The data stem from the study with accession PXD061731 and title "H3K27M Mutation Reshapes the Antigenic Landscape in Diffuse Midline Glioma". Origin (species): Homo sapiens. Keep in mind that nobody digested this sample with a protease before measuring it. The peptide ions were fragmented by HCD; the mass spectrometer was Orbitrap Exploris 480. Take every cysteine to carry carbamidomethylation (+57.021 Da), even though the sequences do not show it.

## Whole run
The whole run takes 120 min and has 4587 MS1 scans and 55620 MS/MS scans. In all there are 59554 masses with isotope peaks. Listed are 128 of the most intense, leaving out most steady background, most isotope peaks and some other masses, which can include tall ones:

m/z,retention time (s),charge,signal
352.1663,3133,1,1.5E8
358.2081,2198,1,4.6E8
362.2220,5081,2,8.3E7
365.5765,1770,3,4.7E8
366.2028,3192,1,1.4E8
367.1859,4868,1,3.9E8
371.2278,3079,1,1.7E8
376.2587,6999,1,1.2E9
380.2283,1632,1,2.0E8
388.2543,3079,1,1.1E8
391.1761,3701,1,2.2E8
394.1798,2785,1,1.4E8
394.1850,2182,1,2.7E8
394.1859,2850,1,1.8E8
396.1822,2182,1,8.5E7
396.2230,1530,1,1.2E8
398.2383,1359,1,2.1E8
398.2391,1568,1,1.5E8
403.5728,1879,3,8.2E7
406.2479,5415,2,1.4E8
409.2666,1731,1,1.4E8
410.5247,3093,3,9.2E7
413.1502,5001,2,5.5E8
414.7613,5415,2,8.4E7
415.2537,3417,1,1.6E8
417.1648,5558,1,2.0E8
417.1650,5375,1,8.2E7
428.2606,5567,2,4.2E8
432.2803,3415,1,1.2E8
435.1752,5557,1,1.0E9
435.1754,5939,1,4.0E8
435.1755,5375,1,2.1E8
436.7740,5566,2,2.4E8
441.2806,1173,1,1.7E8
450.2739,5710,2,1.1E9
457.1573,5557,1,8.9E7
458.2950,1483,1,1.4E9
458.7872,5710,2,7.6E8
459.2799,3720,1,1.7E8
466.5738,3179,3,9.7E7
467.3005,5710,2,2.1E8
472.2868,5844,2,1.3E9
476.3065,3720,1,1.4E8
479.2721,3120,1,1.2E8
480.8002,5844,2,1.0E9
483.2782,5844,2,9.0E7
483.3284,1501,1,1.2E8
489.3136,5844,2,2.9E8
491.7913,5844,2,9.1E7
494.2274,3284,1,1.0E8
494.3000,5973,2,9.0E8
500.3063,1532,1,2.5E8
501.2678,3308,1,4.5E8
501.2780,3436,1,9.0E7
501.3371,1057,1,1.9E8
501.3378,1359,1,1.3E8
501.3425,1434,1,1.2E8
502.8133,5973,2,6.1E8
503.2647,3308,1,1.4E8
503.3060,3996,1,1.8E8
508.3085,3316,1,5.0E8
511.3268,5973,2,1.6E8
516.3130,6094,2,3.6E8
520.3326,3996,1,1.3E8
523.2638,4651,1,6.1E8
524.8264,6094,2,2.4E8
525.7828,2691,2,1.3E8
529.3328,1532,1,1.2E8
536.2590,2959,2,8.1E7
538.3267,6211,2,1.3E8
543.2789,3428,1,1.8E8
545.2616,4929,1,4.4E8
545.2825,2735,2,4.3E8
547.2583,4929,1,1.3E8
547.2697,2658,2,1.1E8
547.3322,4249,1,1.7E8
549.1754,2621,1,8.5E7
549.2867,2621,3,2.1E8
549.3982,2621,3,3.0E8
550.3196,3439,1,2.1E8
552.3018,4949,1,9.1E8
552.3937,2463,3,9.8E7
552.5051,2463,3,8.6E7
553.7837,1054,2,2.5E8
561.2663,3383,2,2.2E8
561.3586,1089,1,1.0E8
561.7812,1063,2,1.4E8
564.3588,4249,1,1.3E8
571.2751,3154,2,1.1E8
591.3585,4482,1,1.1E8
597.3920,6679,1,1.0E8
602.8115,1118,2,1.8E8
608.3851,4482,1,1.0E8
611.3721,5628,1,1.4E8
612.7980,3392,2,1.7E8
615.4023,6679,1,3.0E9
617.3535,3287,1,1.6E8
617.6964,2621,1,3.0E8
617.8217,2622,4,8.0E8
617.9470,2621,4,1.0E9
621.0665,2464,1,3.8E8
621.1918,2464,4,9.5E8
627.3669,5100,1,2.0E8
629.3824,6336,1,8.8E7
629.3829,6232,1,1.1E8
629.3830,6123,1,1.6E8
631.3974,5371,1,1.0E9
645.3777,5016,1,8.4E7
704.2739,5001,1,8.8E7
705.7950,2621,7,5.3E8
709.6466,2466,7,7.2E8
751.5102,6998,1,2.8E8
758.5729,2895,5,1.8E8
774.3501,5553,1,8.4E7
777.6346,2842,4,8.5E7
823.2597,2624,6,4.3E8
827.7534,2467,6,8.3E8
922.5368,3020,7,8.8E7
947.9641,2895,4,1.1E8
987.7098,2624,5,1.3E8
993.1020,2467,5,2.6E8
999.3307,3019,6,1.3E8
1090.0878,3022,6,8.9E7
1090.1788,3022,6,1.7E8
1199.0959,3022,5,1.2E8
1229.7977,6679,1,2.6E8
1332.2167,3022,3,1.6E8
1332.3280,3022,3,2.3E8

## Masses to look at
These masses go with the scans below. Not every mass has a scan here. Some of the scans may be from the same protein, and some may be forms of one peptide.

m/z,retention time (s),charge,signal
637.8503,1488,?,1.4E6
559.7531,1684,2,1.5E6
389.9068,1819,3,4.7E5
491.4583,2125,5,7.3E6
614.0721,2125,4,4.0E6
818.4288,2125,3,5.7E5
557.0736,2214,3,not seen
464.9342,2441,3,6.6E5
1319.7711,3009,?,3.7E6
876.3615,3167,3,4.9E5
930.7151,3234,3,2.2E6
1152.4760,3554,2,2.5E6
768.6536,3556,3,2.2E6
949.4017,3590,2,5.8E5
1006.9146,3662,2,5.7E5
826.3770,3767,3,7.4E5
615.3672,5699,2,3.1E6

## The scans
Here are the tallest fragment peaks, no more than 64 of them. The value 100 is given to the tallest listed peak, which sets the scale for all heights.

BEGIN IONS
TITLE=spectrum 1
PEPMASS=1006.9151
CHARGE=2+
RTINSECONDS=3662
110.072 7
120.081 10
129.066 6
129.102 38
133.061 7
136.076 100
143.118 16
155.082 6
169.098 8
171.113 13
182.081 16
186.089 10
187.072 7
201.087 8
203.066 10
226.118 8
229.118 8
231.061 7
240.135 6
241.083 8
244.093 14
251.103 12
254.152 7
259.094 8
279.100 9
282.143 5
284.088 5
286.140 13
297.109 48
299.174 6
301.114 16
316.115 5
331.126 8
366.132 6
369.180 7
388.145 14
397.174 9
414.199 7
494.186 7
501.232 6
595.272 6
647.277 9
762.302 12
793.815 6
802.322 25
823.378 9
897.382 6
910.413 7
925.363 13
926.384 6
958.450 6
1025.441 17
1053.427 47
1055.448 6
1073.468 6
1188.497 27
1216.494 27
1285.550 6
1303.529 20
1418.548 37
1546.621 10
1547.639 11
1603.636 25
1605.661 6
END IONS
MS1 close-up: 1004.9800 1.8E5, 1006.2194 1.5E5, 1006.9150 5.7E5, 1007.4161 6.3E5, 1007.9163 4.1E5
Identified fragments: Y immonium = 136.076, int. GI-CO = 143.118, int. GI = 171.113, y1 = 182.081, int. QG = 186.089, a2 = 203.066, int. ID = 229.118, b2 = 231.061, int. DQ = 244.093, int. YS = 251.103, y2-H2O = 279.100, int. GID = 286.140, y2 = 297.109, int. QGI = 299.174, int. DQG = 301.114, int. SDQ = 331.126, a3 = 366.132, int. SDQG = 388.145, int. DQGI = 414.199, int. QYSD = 494.186, y5 = 595.272, b5 = 647.277, b6 = 762.302, b13-NH3++ = 793.815, b13++ = 802.322, int. PRDYQY = 823.378, b7 = 925.363, b8 = 1053.427, a9 = 1188.497, b9 = 1216.494, b10 = 1303.529, b11 = 1418.548, b12 = 1546.621, b13 = 1603.636
Proposed peptide: DDYPRDYQYSDQGIDY [almost certain, 99%]
Protein: Calponin-3 (CNN3, Q15417)

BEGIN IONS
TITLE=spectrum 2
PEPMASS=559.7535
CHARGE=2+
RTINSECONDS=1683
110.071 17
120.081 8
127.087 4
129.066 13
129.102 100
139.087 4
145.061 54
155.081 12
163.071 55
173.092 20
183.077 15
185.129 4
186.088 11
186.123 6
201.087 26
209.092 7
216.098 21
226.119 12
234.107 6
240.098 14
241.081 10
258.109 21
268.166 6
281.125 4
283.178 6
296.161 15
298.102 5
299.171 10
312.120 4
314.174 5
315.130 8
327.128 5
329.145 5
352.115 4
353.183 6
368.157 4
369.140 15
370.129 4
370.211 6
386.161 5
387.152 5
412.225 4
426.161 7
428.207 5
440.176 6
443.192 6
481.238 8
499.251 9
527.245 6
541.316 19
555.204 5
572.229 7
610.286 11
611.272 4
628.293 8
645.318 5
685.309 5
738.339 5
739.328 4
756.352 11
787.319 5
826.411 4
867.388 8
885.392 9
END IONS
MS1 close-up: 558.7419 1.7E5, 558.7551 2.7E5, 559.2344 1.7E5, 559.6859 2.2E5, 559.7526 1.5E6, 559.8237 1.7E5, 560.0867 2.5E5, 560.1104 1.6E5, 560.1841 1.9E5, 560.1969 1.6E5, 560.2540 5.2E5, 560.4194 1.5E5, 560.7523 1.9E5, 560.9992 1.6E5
Identified fragments: int. AG = 129.066, y2-H2O = 145.061, y2 = 163.071, a2 = 173.092, b2-H2O = 183.077, int. AL = 185.129, int. GQ = 186.088, b2 = 201.087, y3-H2O = 216.098, y3 = 234.107, int. QE-H2O = 240.098, int. QE = 258.109, b3-H2O = 296.161, int. LGQ = 299.171, b3 = 314.174, int. GQE = 315.130, int. QEA = 329.145, b4-H2O = 353.183, int. EQE-H2O = 369.140, int. ALGQ = 370.211, int. EQE = 387.152, int. GQEQ = 443.192, b5-H2O = 481.238, b5 = 499.251, b6-H2O = 610.286, b6-NH3 = 611.272, b6 = 628.293, b7-H2O = 738.339, b7-NH3 = 739.328, b7 = 756.352, y8-H2O = 787.319, b8-H2O = 867.388, b8 = 885.392
Proposed peptide: EALGQEQEAGS [almost certain, 99%]
Protein: PRA1 family protein 2 (PRAF2, O60831)

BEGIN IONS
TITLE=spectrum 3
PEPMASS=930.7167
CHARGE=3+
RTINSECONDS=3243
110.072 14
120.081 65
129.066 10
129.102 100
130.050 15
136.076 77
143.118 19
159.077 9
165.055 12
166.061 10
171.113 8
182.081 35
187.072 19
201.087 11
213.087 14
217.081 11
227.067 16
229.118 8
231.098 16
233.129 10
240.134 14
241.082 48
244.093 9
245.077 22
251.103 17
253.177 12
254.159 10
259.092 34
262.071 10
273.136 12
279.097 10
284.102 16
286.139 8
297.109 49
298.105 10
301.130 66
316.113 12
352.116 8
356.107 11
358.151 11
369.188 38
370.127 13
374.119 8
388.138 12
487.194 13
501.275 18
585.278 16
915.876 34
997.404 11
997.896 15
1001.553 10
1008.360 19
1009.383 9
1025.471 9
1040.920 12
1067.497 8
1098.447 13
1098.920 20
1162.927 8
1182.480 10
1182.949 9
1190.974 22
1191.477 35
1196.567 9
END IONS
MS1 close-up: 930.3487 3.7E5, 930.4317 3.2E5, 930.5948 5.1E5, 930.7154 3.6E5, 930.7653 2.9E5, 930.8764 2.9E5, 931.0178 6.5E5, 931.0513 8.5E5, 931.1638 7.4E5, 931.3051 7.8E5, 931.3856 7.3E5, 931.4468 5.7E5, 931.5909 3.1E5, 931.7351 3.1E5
Compared with scan 1, this peptide measures about 777.31 Da heavier. Recurring here: that scan's y1 and y2. Shifted by that mass, divided by the ion's charge: scan 1's b13++ to 1190.974 (b19++ here).
Identified fragments: H immonium = 110.072, Y immonium = 136.076, y1 = 182.081, a2 = 273.136, y2-H2O = 279.097, int. GID = 286.139, y2 = 297.109, b2 = 301.130, b3 = 358.151, int. PRD = 369.188, b4 = 487.194, b14++ = 915.876, b15++ = 997.404, b16++ = 1040.920, b19++ = 1190.974, b19++ iso1 = 1191.477
Proposed peptide: YHGEYQDDYPRDYQYSDQGIDY [almost certain, 99%]
Protein: Calponin-3 (CNN3, Q15417)

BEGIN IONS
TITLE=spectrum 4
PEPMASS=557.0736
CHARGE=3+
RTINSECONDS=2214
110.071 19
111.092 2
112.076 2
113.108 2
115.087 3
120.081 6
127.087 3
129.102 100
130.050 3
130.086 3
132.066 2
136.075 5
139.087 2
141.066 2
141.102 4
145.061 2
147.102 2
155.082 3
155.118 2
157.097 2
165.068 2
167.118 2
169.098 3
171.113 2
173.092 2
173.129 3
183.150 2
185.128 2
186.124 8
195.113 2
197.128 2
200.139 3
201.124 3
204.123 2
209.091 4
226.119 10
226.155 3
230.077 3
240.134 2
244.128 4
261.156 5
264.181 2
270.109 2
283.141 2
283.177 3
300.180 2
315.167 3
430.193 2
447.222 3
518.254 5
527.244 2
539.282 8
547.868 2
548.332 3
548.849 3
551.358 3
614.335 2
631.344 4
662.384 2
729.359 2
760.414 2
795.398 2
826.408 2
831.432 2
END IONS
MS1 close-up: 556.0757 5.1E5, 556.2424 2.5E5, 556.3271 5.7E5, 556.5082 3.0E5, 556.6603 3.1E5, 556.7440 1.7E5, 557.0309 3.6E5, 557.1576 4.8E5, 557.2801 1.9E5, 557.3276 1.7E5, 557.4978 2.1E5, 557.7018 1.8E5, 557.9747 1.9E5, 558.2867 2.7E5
Identified fragments: no assignments
Proposed peptide: unidentified

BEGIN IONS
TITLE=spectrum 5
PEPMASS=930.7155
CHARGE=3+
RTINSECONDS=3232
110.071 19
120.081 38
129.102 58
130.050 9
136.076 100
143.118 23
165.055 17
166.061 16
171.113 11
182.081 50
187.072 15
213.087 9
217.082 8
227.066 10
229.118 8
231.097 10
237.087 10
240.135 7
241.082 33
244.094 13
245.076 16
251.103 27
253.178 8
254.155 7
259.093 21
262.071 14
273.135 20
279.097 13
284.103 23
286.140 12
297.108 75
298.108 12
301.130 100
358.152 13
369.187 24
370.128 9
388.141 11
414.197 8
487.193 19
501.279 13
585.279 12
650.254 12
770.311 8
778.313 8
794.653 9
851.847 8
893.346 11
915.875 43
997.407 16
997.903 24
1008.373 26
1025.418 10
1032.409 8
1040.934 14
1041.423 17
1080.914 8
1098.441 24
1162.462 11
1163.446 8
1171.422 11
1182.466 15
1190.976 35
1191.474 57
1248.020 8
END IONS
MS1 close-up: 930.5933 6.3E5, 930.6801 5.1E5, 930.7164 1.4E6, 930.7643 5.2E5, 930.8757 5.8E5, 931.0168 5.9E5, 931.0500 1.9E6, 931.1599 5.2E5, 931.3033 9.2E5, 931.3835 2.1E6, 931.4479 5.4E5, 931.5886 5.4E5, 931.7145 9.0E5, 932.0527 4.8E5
The same precursor as scan 3 and at about the same time. Shared peaks include that scan's b3, b4, b14++, b15++, b16++, b19++, y1 and y2.
Identified fragments: H immonium = 110.071, Y immonium = 136.076, int. GI-CO = 143.118, int. GI = 171.113, y1 = 182.081, int. GE = 187.072, int. ID = 229.118, int. QD = 244.094, int. YS = 251.103, a2 = 273.135, y2-H2O = 279.097, int. GID = 286.140, y2 = 297.108, b2 = 301.130, b3 = 358.152, int. PRD = 369.187, int. DQGI = 414.197, b4 = 487.193, b5 = 650.254, b12++ = 770.311, b6 = 778.313, b13++ = 851.847, b7 = 893.346, b14++ = 915.875, b15++ = 997.407, y16-H2O++ = 997.903, b8 = 1008.373, b16-NH3++ = 1032.409, b16++ = 1040.934, b17++ = 1098.441, b18++ = 1162.462, b9 = 1171.422, b19-NH3++ = 1182.466, b19++ = 1190.976, b19++ iso1 = 1191.474
Proposed peptide: YHGEYQDDYPRDYQYSDQGIDY [almost certain, 99%]
Protein: Calponin-3 (CNN3, Q15417)

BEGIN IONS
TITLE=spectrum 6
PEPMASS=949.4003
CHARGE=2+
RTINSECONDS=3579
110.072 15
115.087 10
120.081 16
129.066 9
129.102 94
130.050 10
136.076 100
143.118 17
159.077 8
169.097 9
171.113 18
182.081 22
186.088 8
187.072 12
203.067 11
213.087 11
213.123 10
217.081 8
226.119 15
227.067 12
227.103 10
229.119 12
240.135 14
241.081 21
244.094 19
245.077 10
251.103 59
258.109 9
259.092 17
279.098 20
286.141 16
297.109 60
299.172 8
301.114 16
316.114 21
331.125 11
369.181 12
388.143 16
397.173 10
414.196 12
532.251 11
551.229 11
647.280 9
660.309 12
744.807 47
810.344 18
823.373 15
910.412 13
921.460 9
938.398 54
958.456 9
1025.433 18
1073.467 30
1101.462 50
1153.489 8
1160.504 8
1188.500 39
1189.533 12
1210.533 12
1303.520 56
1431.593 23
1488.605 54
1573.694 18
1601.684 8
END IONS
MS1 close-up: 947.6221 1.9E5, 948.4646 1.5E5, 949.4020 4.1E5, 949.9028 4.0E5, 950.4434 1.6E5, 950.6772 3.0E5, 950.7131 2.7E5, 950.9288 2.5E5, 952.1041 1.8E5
Against scan 1, this peptide measures about 115.03 Da lighter. The peaks in common include scan 1's y1 and y2. Moved by the same mass: scan 1's b5 to 532.251 (b4 here), b6 to 647.280 (b5 here), b7 to 810.344 (b6 here), b8 to 938.398 (b7 here), b9 to 1101.462 (b8 here).
Identified fragments: Y immonium = 136.076, int. GI-CO = 143.118, int. GI = 171.113, y1 = 182.081, int. QG = 186.088, int. SD = 203.067, int. ID = 229.119, int. DQ = 244.094, a2 = 251.103, b2 = 279.098, int. GID = 286.141, y2 = 297.109, int. QGI = 299.172, int. DQG = 301.114, int. SDQ = 331.125, int. DQGI = 414.196, b4 = 532.251, b8++ = 551.229, b5 = 647.280, int. PRDYQ = 660.309, b12++ = 744.807, b6 = 810.344, int. PRDYQY = 823.373, a7 = 910.412, b7 = 938.398, a8 = 1073.467, b8 = 1101.462, a9 = 1160.504, b9 = 1188.500, b10 = 1303.520, b11 = 1431.593, b12 = 1488.605, a13 = 1573.694, b13 = 1601.684
Proposed peptide: DYPRDYQYSDQGIDY [almost certain, 99%]
Protein: Calponin-3 (CNN3, Q15417)

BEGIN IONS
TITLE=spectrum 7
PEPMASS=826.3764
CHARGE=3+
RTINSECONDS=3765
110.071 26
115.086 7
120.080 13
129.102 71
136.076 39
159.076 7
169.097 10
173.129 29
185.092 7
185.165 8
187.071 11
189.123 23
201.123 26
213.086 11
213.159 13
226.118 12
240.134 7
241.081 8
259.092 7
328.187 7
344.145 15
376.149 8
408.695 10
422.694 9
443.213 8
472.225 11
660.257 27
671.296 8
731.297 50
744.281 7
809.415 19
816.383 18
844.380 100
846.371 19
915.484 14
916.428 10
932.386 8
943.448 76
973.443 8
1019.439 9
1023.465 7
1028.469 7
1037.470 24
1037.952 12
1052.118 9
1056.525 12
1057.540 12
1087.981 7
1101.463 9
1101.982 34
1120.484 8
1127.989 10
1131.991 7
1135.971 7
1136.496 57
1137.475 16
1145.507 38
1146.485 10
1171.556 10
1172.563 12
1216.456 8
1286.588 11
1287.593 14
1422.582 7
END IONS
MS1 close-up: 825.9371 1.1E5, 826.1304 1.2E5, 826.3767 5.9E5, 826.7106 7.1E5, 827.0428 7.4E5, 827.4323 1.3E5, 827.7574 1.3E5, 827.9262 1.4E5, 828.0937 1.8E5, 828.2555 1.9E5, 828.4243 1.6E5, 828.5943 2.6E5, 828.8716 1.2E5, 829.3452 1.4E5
Identified fragments: H immonium = 110.071, F immonium = 120.080, int. DA-CO = 159.076, int. SL-CO = 173.129, int. IV-CO = 185.165, int. DA = 187.071, y2 = 189.123, int. SL = 201.123, int. IV = 213.159, int. EE-H2O = 241.081, int. EE = 259.092, int. VLD = 328.187, int. LDD = 344.145, b8++ = 422.694, int. VLDD = 443.213, b9++ = 472.225, b6 = 660.257, y6 = 671.296, b7 = 731.297, a8 = 816.383, b8 = 844.380, b9 = 943.448, y9 = 1019.439, b10 = 1056.525, b20++ = 1101.463, y10 = 1120.484, b21-NH3++ = 1136.496, b11 = 1171.556, b11 iso1 = 1172.563, b12 = 1286.588, b12 iso1 = 1287.593
Proposed peptide: SGREDDAIVLDDATSFNHEESLG [almost certain, 99%]
Protein: Adhesion G protein-coupled receptor L3 (ADGRL3, Q9HAR2)

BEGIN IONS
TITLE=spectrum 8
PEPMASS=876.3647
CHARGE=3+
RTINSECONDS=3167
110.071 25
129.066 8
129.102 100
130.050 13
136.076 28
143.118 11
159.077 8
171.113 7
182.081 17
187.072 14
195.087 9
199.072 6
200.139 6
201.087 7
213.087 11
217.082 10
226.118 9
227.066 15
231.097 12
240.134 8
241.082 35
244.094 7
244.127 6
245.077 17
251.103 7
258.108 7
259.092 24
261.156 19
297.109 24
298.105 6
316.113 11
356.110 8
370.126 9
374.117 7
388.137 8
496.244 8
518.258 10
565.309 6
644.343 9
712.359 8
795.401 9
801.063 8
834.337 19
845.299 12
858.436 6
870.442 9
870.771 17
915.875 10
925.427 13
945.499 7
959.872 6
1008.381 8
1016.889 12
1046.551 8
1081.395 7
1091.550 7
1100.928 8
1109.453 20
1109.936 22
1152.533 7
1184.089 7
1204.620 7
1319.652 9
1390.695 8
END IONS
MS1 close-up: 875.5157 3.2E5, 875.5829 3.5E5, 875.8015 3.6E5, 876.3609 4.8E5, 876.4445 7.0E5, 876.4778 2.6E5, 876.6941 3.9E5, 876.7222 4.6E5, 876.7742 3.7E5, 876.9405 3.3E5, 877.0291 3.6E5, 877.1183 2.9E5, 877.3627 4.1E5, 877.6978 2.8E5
Compared with scan 5, the neutral mass is about 163.05 Da lighter. The peaks in common include scan 5's y1 and y2. Shifted by that mass, divided by the ion's charge: that scan's b9 to 1008.381 (b8 here), b14++ to 834.337 (b13++ here), b15++ to 915.875 (b14++ here), b19++ to 1109.453 (b18++ here).
Identified fragments: H immonium = 110.071, Y immonium = 136.076, y1 = 182.081, b2 = 195.087, y2 = 297.109, b13++ = 834.337, b7 = 845.299, b14++ = 915.875, b8 = 1008.381, b16++ = 1016.889, b18-NH3++ = 1100.928, b18++ = 1109.453
Proposed peptide: HGEYQDDYPRDYQYSDQGIDY [highly likely, 90%]
Protein: Calponin-3 (CNN3, Q15417)

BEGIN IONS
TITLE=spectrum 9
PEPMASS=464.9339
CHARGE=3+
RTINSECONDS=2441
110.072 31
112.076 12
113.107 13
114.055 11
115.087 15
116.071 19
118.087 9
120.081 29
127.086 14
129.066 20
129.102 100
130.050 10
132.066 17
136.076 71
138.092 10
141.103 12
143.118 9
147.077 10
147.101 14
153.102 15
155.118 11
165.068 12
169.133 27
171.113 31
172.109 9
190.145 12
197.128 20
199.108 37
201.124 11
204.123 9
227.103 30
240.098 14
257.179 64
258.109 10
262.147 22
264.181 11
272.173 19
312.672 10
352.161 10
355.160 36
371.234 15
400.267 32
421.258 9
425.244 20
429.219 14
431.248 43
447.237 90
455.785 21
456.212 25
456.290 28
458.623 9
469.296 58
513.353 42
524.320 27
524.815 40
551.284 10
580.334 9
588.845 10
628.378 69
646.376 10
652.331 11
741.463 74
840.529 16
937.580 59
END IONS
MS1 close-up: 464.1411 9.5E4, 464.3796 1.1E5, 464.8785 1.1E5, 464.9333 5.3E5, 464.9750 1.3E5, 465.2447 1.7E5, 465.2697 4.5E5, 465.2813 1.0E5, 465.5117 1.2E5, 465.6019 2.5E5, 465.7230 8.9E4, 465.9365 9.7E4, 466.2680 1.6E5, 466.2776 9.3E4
Identified fragments: y1 = 116.071, int. PV-CO = 169.133, a2 = 171.113, int. PV = 197.128, b2 = 199.108, int. PE = 227.103, int. EQ-H2O = 240.098, y4++ = 257.179, int. EQ = 258.109, y2 = 272.173, int. PEQ = 355.160, y6++ = 371.234, y3 = 400.267, int. PVLD = 425.244, y11+++ = 431.248, b4 = 456.212, y8++ = 469.296, y4 = 513.353, y9-H2O++ = 524.320, y9-NH3++ = 524.815, int. PEQPV = 551.284, y10-H2O++ = 588.845, y5 = 628.378, y11++ = 646.376, b6 = 652.331, y6 = 741.463, y7 = 840.529, y8 = 937.580
Proposed peptide: TPEQPVLDLKRP [almost certain, 99%]
Protein: Putative cytochrome b-c1 complex subunit Rieske-like protein 1 (UQCRFS1P1, P0C7P4) (or a close relative)

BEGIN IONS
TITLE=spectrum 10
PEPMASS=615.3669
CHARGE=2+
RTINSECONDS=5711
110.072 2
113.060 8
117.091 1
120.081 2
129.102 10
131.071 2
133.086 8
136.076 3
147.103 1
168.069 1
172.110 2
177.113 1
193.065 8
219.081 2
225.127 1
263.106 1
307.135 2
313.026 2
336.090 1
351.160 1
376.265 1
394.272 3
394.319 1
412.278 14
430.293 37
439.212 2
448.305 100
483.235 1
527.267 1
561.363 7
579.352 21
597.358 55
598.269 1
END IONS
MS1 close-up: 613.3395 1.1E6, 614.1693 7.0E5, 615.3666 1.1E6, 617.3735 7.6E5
Identified fragments: no assignments
Proposed peptide: not identified

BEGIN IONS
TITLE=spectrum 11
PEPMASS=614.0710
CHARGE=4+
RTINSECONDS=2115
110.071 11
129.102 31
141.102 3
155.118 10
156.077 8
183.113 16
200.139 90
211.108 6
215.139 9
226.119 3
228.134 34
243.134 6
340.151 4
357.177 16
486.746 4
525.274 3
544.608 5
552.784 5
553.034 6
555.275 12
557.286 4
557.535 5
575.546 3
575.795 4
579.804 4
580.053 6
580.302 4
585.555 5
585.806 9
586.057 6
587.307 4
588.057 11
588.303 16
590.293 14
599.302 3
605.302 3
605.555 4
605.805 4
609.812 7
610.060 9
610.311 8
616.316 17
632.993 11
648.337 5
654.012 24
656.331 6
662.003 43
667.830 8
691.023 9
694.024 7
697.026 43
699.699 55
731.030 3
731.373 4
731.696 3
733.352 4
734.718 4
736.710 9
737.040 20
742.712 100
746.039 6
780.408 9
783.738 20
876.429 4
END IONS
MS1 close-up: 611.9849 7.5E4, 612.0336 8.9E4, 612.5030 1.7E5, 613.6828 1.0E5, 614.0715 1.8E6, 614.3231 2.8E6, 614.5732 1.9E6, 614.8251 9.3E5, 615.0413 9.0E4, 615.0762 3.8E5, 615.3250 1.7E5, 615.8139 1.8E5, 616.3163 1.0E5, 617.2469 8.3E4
Identified fragments: H immonium = 110.071, y1 = 156.077, a2 = 200.139, b2-NH3 = 211.108, int. LE-CO = 215.139, int. PQ = 226.119, b2 = 228.134, int. LE = 243.134, b3-NH3 = 340.151, b3 = 357.177, y10++ = 555.275, y19++++ = 557.286, y19++++ iso1 = 557.535, y20++++ = 585.555, y20++++ iso1 = 585.806, y20++++ iso2 = 586.057, y15+++ = 590.293, p-NH3++++ = 609.812, p-NH3++++ iso1 = 610.060, p-NH3++++ iso2 = 610.311, y16+++ = 632.993, y17+++ = 662.003, y12++ = 667.830, y18+++ = 699.699, y13++ = 733.352, y19+++ = 742.712, y20+++ = 780.408, y15-NH3++ = 876.429
Proposed peptide: NLELSKFRMPQPSSGRESPRH [almost certain, 99%]
Protein: NADH dehydrogenase [ubiquinone] flavoprotein 3, mitochondrial (NDUFV3, P56181)

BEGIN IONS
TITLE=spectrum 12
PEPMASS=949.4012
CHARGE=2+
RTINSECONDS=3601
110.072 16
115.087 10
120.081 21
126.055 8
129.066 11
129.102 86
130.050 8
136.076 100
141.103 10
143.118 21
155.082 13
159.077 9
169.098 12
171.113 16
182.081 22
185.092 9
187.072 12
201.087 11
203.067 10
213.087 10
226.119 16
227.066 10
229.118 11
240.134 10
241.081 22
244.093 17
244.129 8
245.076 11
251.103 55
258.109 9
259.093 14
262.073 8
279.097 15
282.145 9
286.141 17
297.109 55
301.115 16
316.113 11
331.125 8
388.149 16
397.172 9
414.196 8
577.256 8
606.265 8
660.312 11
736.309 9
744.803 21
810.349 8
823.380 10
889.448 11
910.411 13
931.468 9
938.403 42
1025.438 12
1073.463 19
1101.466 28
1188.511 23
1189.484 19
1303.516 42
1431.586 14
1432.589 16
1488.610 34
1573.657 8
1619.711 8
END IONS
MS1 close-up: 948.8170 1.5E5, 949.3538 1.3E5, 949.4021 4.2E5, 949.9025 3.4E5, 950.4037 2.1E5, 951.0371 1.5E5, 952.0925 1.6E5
Same precursor as scan 6 and at about the same time. The peaks in common include scan 6's b8, b9, b10, b11, b12, b12++, y1 and y2.
Identified fragments: Y immonium = 136.076, int. GI-CO = 143.118, int. GI = 171.113, y1 = 182.081, int. SD = 203.067, int. ID = 229.118, int. DQ = 244.093, a2 = 251.103, b2 = 279.097, int. GID = 286.141, y2 = 297.109, int. DQG = 301.115, int. SDQ = 331.125, int. SDQG = 388.149, int. DQGI = 414.196, y5-H2O = 577.256, int. PRDYQ = 660.312, b12++ = 744.803, b6 = 810.349, int. PRDYQY = 823.380, a7 = 910.411, b7 = 938.403, b8 = 1101.466, b9 = 1188.511, b10 = 1303.516, b11 = 1431.586, b11 iso1 = 1432.589, b12 = 1488.610, y13 = 1619.711
Proposed peptide: DYPRDYQYSDQGIDY [almost certain, 99%]
Protein: Calponin-3 (CNN3, Q15417)

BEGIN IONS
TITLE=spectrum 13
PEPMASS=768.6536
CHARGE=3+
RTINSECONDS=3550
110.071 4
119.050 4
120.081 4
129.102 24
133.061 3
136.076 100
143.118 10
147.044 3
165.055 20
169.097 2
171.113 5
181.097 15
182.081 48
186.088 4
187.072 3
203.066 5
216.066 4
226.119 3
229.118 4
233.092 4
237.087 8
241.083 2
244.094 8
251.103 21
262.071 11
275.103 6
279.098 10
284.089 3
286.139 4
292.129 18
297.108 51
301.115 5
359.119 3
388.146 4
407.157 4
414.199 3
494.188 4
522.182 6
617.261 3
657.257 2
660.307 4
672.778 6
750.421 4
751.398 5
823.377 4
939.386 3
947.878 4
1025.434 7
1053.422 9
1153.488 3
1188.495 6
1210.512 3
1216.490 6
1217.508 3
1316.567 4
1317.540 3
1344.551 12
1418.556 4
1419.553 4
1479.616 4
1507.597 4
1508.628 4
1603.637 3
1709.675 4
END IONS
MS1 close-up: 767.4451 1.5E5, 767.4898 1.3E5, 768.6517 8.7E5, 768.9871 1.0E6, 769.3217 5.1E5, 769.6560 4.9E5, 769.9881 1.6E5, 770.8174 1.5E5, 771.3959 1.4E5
Relative to scan 1, this peptide measures about 291.12 Da heavier. Shared peaks include that scan's y1 and y2. Shifted by that mass: scan 1's b2 to 522.182 (b4 here), b6 to 1053.422 (b8 here), b7 to 1216.490 (b9 here), b8 to 1344.551 (b10 here), b11 to 1709.675 (b13 here).
Identified fragments: Y immonium = 136.076, int. GI-CO = 143.118, int. GI = 171.113, y1 = 182.081, int. QG = 186.088, int. SD = 203.066, int. ID = 229.118, int. YS-H2O = 233.092, int. QD = 244.094, int. YS = 251.103, b2-NH3 = 275.103, y2-H2O = 279.098, int. GID = 286.139, b2 = 292.129, y2 = 297.108, int. DQG = 301.115, int. QDD = 359.119, int. SDQG = 388.146, b3 = 407.157, int. DQGI = 414.199, a4 = 494.188, b4 = 522.182, int. PRDYQ = 660.307, b10++ = 672.778, int. PRDYQY = 823.377, b15++ = 947.878, a8 = 1025.434, b8 = 1053.422, a9 = 1188.495, b9 = 1216.490, b10 = 1344.551, b13 = 1709.675
Proposed peptide: YQDDYPRDYQYSDQGIDY [almost certain, 99%]
Protein: Calponin-3 (CNN3, Q15417)

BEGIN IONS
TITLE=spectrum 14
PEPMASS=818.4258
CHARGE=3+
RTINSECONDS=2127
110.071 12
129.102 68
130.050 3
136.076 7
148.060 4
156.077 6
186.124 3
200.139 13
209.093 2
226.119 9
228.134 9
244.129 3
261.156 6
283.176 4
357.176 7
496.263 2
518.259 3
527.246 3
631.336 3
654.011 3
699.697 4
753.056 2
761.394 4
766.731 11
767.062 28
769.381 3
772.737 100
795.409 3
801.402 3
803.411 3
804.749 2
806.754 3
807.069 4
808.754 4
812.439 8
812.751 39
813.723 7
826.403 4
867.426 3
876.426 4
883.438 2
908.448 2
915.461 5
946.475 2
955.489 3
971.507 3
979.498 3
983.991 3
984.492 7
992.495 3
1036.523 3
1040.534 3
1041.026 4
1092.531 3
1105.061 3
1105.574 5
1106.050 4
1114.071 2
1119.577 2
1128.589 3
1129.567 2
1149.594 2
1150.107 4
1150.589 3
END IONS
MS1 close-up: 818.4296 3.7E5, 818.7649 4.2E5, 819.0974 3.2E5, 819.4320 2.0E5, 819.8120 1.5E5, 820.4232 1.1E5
Same neutral mass as scan 11, at another charge and at about the same time. Recurring here: that scan's b2, b3, y1 and y18+++.
Identified fragments: H immonium = 110.071, y1 = 156.077, a2 = 200.139, b2 = 228.134, b3 = 357.176, y4 = 496.263, y18+++ = 699.697, p-NH3+++ = 812.751, y15-NH3++ = 876.426, b17++ = 979.498, y17-NH3++ = 983.991, y17-NH3++ iso1 = 984.492, y17++ = 992.495, y18-NH3++ = 1040.534, y10-NH3 = 1092.531, y19-NH3++ = 1105.061, b20++ = 1149.594
Proposed peptide: NLELSKFRMPQPSSGRESPRH [highly likely, 90%]
Protein: NADH dehydrogenase [ubiquinone] flavoprotein 3, mitochondrial (NDUFV3, P56181)

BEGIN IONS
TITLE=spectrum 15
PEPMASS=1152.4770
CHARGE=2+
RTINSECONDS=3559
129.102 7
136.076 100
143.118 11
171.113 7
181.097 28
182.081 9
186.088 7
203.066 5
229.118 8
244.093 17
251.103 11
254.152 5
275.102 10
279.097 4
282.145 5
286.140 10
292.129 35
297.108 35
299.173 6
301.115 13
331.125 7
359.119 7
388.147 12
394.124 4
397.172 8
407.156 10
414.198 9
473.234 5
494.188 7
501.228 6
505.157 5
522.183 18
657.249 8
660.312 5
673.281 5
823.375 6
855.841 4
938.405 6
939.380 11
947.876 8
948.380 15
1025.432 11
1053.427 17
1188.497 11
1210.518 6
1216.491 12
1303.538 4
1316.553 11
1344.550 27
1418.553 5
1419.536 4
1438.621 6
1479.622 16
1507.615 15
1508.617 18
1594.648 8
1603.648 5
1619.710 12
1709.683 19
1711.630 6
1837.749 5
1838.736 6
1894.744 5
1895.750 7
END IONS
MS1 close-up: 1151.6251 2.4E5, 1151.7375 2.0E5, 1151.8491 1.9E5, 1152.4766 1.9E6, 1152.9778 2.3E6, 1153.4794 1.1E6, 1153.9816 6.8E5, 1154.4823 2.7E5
Same neutral mass as scan 13, at another charge and at about the same time. Shared peaks include that scan's b4, b8, b9, b10, b13, b15++, y1 and y2.
Identified fragments: Y immonium = 136.076, int. GI-CO = 143.118, int. GI = 171.113, y1 = 182.081, int. QG = 186.088, int. SD = 203.066, int. ID = 229.118, int. QD = 244.093, int. YS = 251.103, b2-NH3 = 275.102, y2-H2O = 279.097, int. GID = 286.140, b2 = 292.129, y2 = 297.108, int. QGI = 299.173, int. DQG = 301.115, int. SDQ = 331.125, int. QDD = 359.119, int. SDQG = 388.147, int. DDY = 394.124, b3 = 407.156, int. DQGI = 414.198, a4 = 494.188, b4-NH3 = 505.157, b4 = 522.183, int. PRDYQ = 660.312, int. PRDYQY = 823.375, b7 = 938.405, b15++ = 947.876, b15++ iso1 = 948.380, a8 = 1025.432, b8 = 1053.427, a9 = 1188.497, b9 = 1216.491, a10 = 1316.553, b10 = 1344.550, a11 = 1479.622, b11 = 1507.615, b11 iso1 = 1508.617, b12 = 1594.648, y13 = 1619.710, b13 = 1709.683, b15 = 1894.744, b15 iso1 = 1895.750
Proposed peptide: YQDDYPRDYQYSDQGIDY [almost certain, 99%]
Protein: Calponin-3 (CNN3, Q15417)

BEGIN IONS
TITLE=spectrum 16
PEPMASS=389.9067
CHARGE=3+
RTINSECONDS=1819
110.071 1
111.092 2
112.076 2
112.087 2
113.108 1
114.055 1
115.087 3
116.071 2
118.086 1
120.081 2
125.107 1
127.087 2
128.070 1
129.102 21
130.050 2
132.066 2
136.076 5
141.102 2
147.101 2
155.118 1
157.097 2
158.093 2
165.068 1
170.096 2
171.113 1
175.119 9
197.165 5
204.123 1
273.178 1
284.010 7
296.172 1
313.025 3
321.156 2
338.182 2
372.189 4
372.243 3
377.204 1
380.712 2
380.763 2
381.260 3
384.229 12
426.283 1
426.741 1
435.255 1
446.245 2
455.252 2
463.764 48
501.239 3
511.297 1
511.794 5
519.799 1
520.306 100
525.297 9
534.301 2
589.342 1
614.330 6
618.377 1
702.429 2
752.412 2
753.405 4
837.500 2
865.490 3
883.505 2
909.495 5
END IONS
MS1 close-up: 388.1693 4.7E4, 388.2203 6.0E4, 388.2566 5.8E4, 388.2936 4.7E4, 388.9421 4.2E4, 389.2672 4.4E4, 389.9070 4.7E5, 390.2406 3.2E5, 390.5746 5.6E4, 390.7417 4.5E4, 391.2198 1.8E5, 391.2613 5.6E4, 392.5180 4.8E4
Identified fragments: R-NH3 immonium = 112.087, int. GV-CO = 129.102, Y immonium = 136.076, b3-H2O++ = 141.102, int. GV = 157.097, y1-NH3 = 158.093, int. LG = 171.113, y1 = 175.119, y2-NH3 = 321.156, y2 = 338.182, y5-NH3++ = 377.204, p-NH3+++ = 384.229, int. LGVR = 426.283, y6-NH3++ = 426.741, y6++ = 435.255, y7-NH3++ = 455.252, y7++ = 463.764, y3 = 501.239, y8-NH3++ = 511.794, y8++ = 520.306, y4 = 614.330, y5-NH3 = 753.405, y7-NH3 = 909.495
Proposed peptide: KLGVRLYYR [almost certain, 99%]
Protein: Retinoblastoma-associated protein (RB1, P06400)

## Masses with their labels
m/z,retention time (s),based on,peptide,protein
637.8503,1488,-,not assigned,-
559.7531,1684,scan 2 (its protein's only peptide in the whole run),EALGQEQEAGS,PRAF2 (rests on one peptide)
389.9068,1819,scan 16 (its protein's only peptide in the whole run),KLGVRLYYR,RB1 (rests on one peptide)
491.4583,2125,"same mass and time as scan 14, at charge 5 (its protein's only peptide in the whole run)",NLELSKFRMPQPSSGRESPRH,NDUFV3 (rests on one peptide)
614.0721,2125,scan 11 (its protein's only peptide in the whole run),NLELSKFRMPQPSSGRESPRH,NDUFV3 (rests on one peptide)
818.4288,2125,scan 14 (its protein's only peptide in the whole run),NLELSKFRMPQPSSGRESPRH,NDUFV3 (rests on one peptide)
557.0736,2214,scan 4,not assigned,-
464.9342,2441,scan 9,TPEQPVLDLKRP,UQCRFS1P1 (or a close relative)
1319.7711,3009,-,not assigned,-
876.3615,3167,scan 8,HGEYQDDYPRDYQYSDQGIDY,CNN3
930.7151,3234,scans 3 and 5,YHGEYQDDYPRDYQYSDQGIDY,CNN3
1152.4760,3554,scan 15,YQDDYPRDYQYSDQGIDY,CNN3
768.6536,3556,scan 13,YQDDYPRDYQYSDQGIDY,CNN3
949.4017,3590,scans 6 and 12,DYPRDYQYSDQGIDY,CNN3
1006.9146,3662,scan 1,DDYPRDYQYSDQGIDY,CNN3
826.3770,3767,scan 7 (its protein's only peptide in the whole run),SGREDDAIVLDDATSFNHEESLG,ADGRL3 (rests on one peptide)
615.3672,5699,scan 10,not assigned,-

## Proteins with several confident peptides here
- Scans 1, 3, 5, 6, 8, 12, 13 and 15: 5 peptides of Calponin-3 (CNN3, Q15417). These scans cover residues 308-329 of its 329 residues.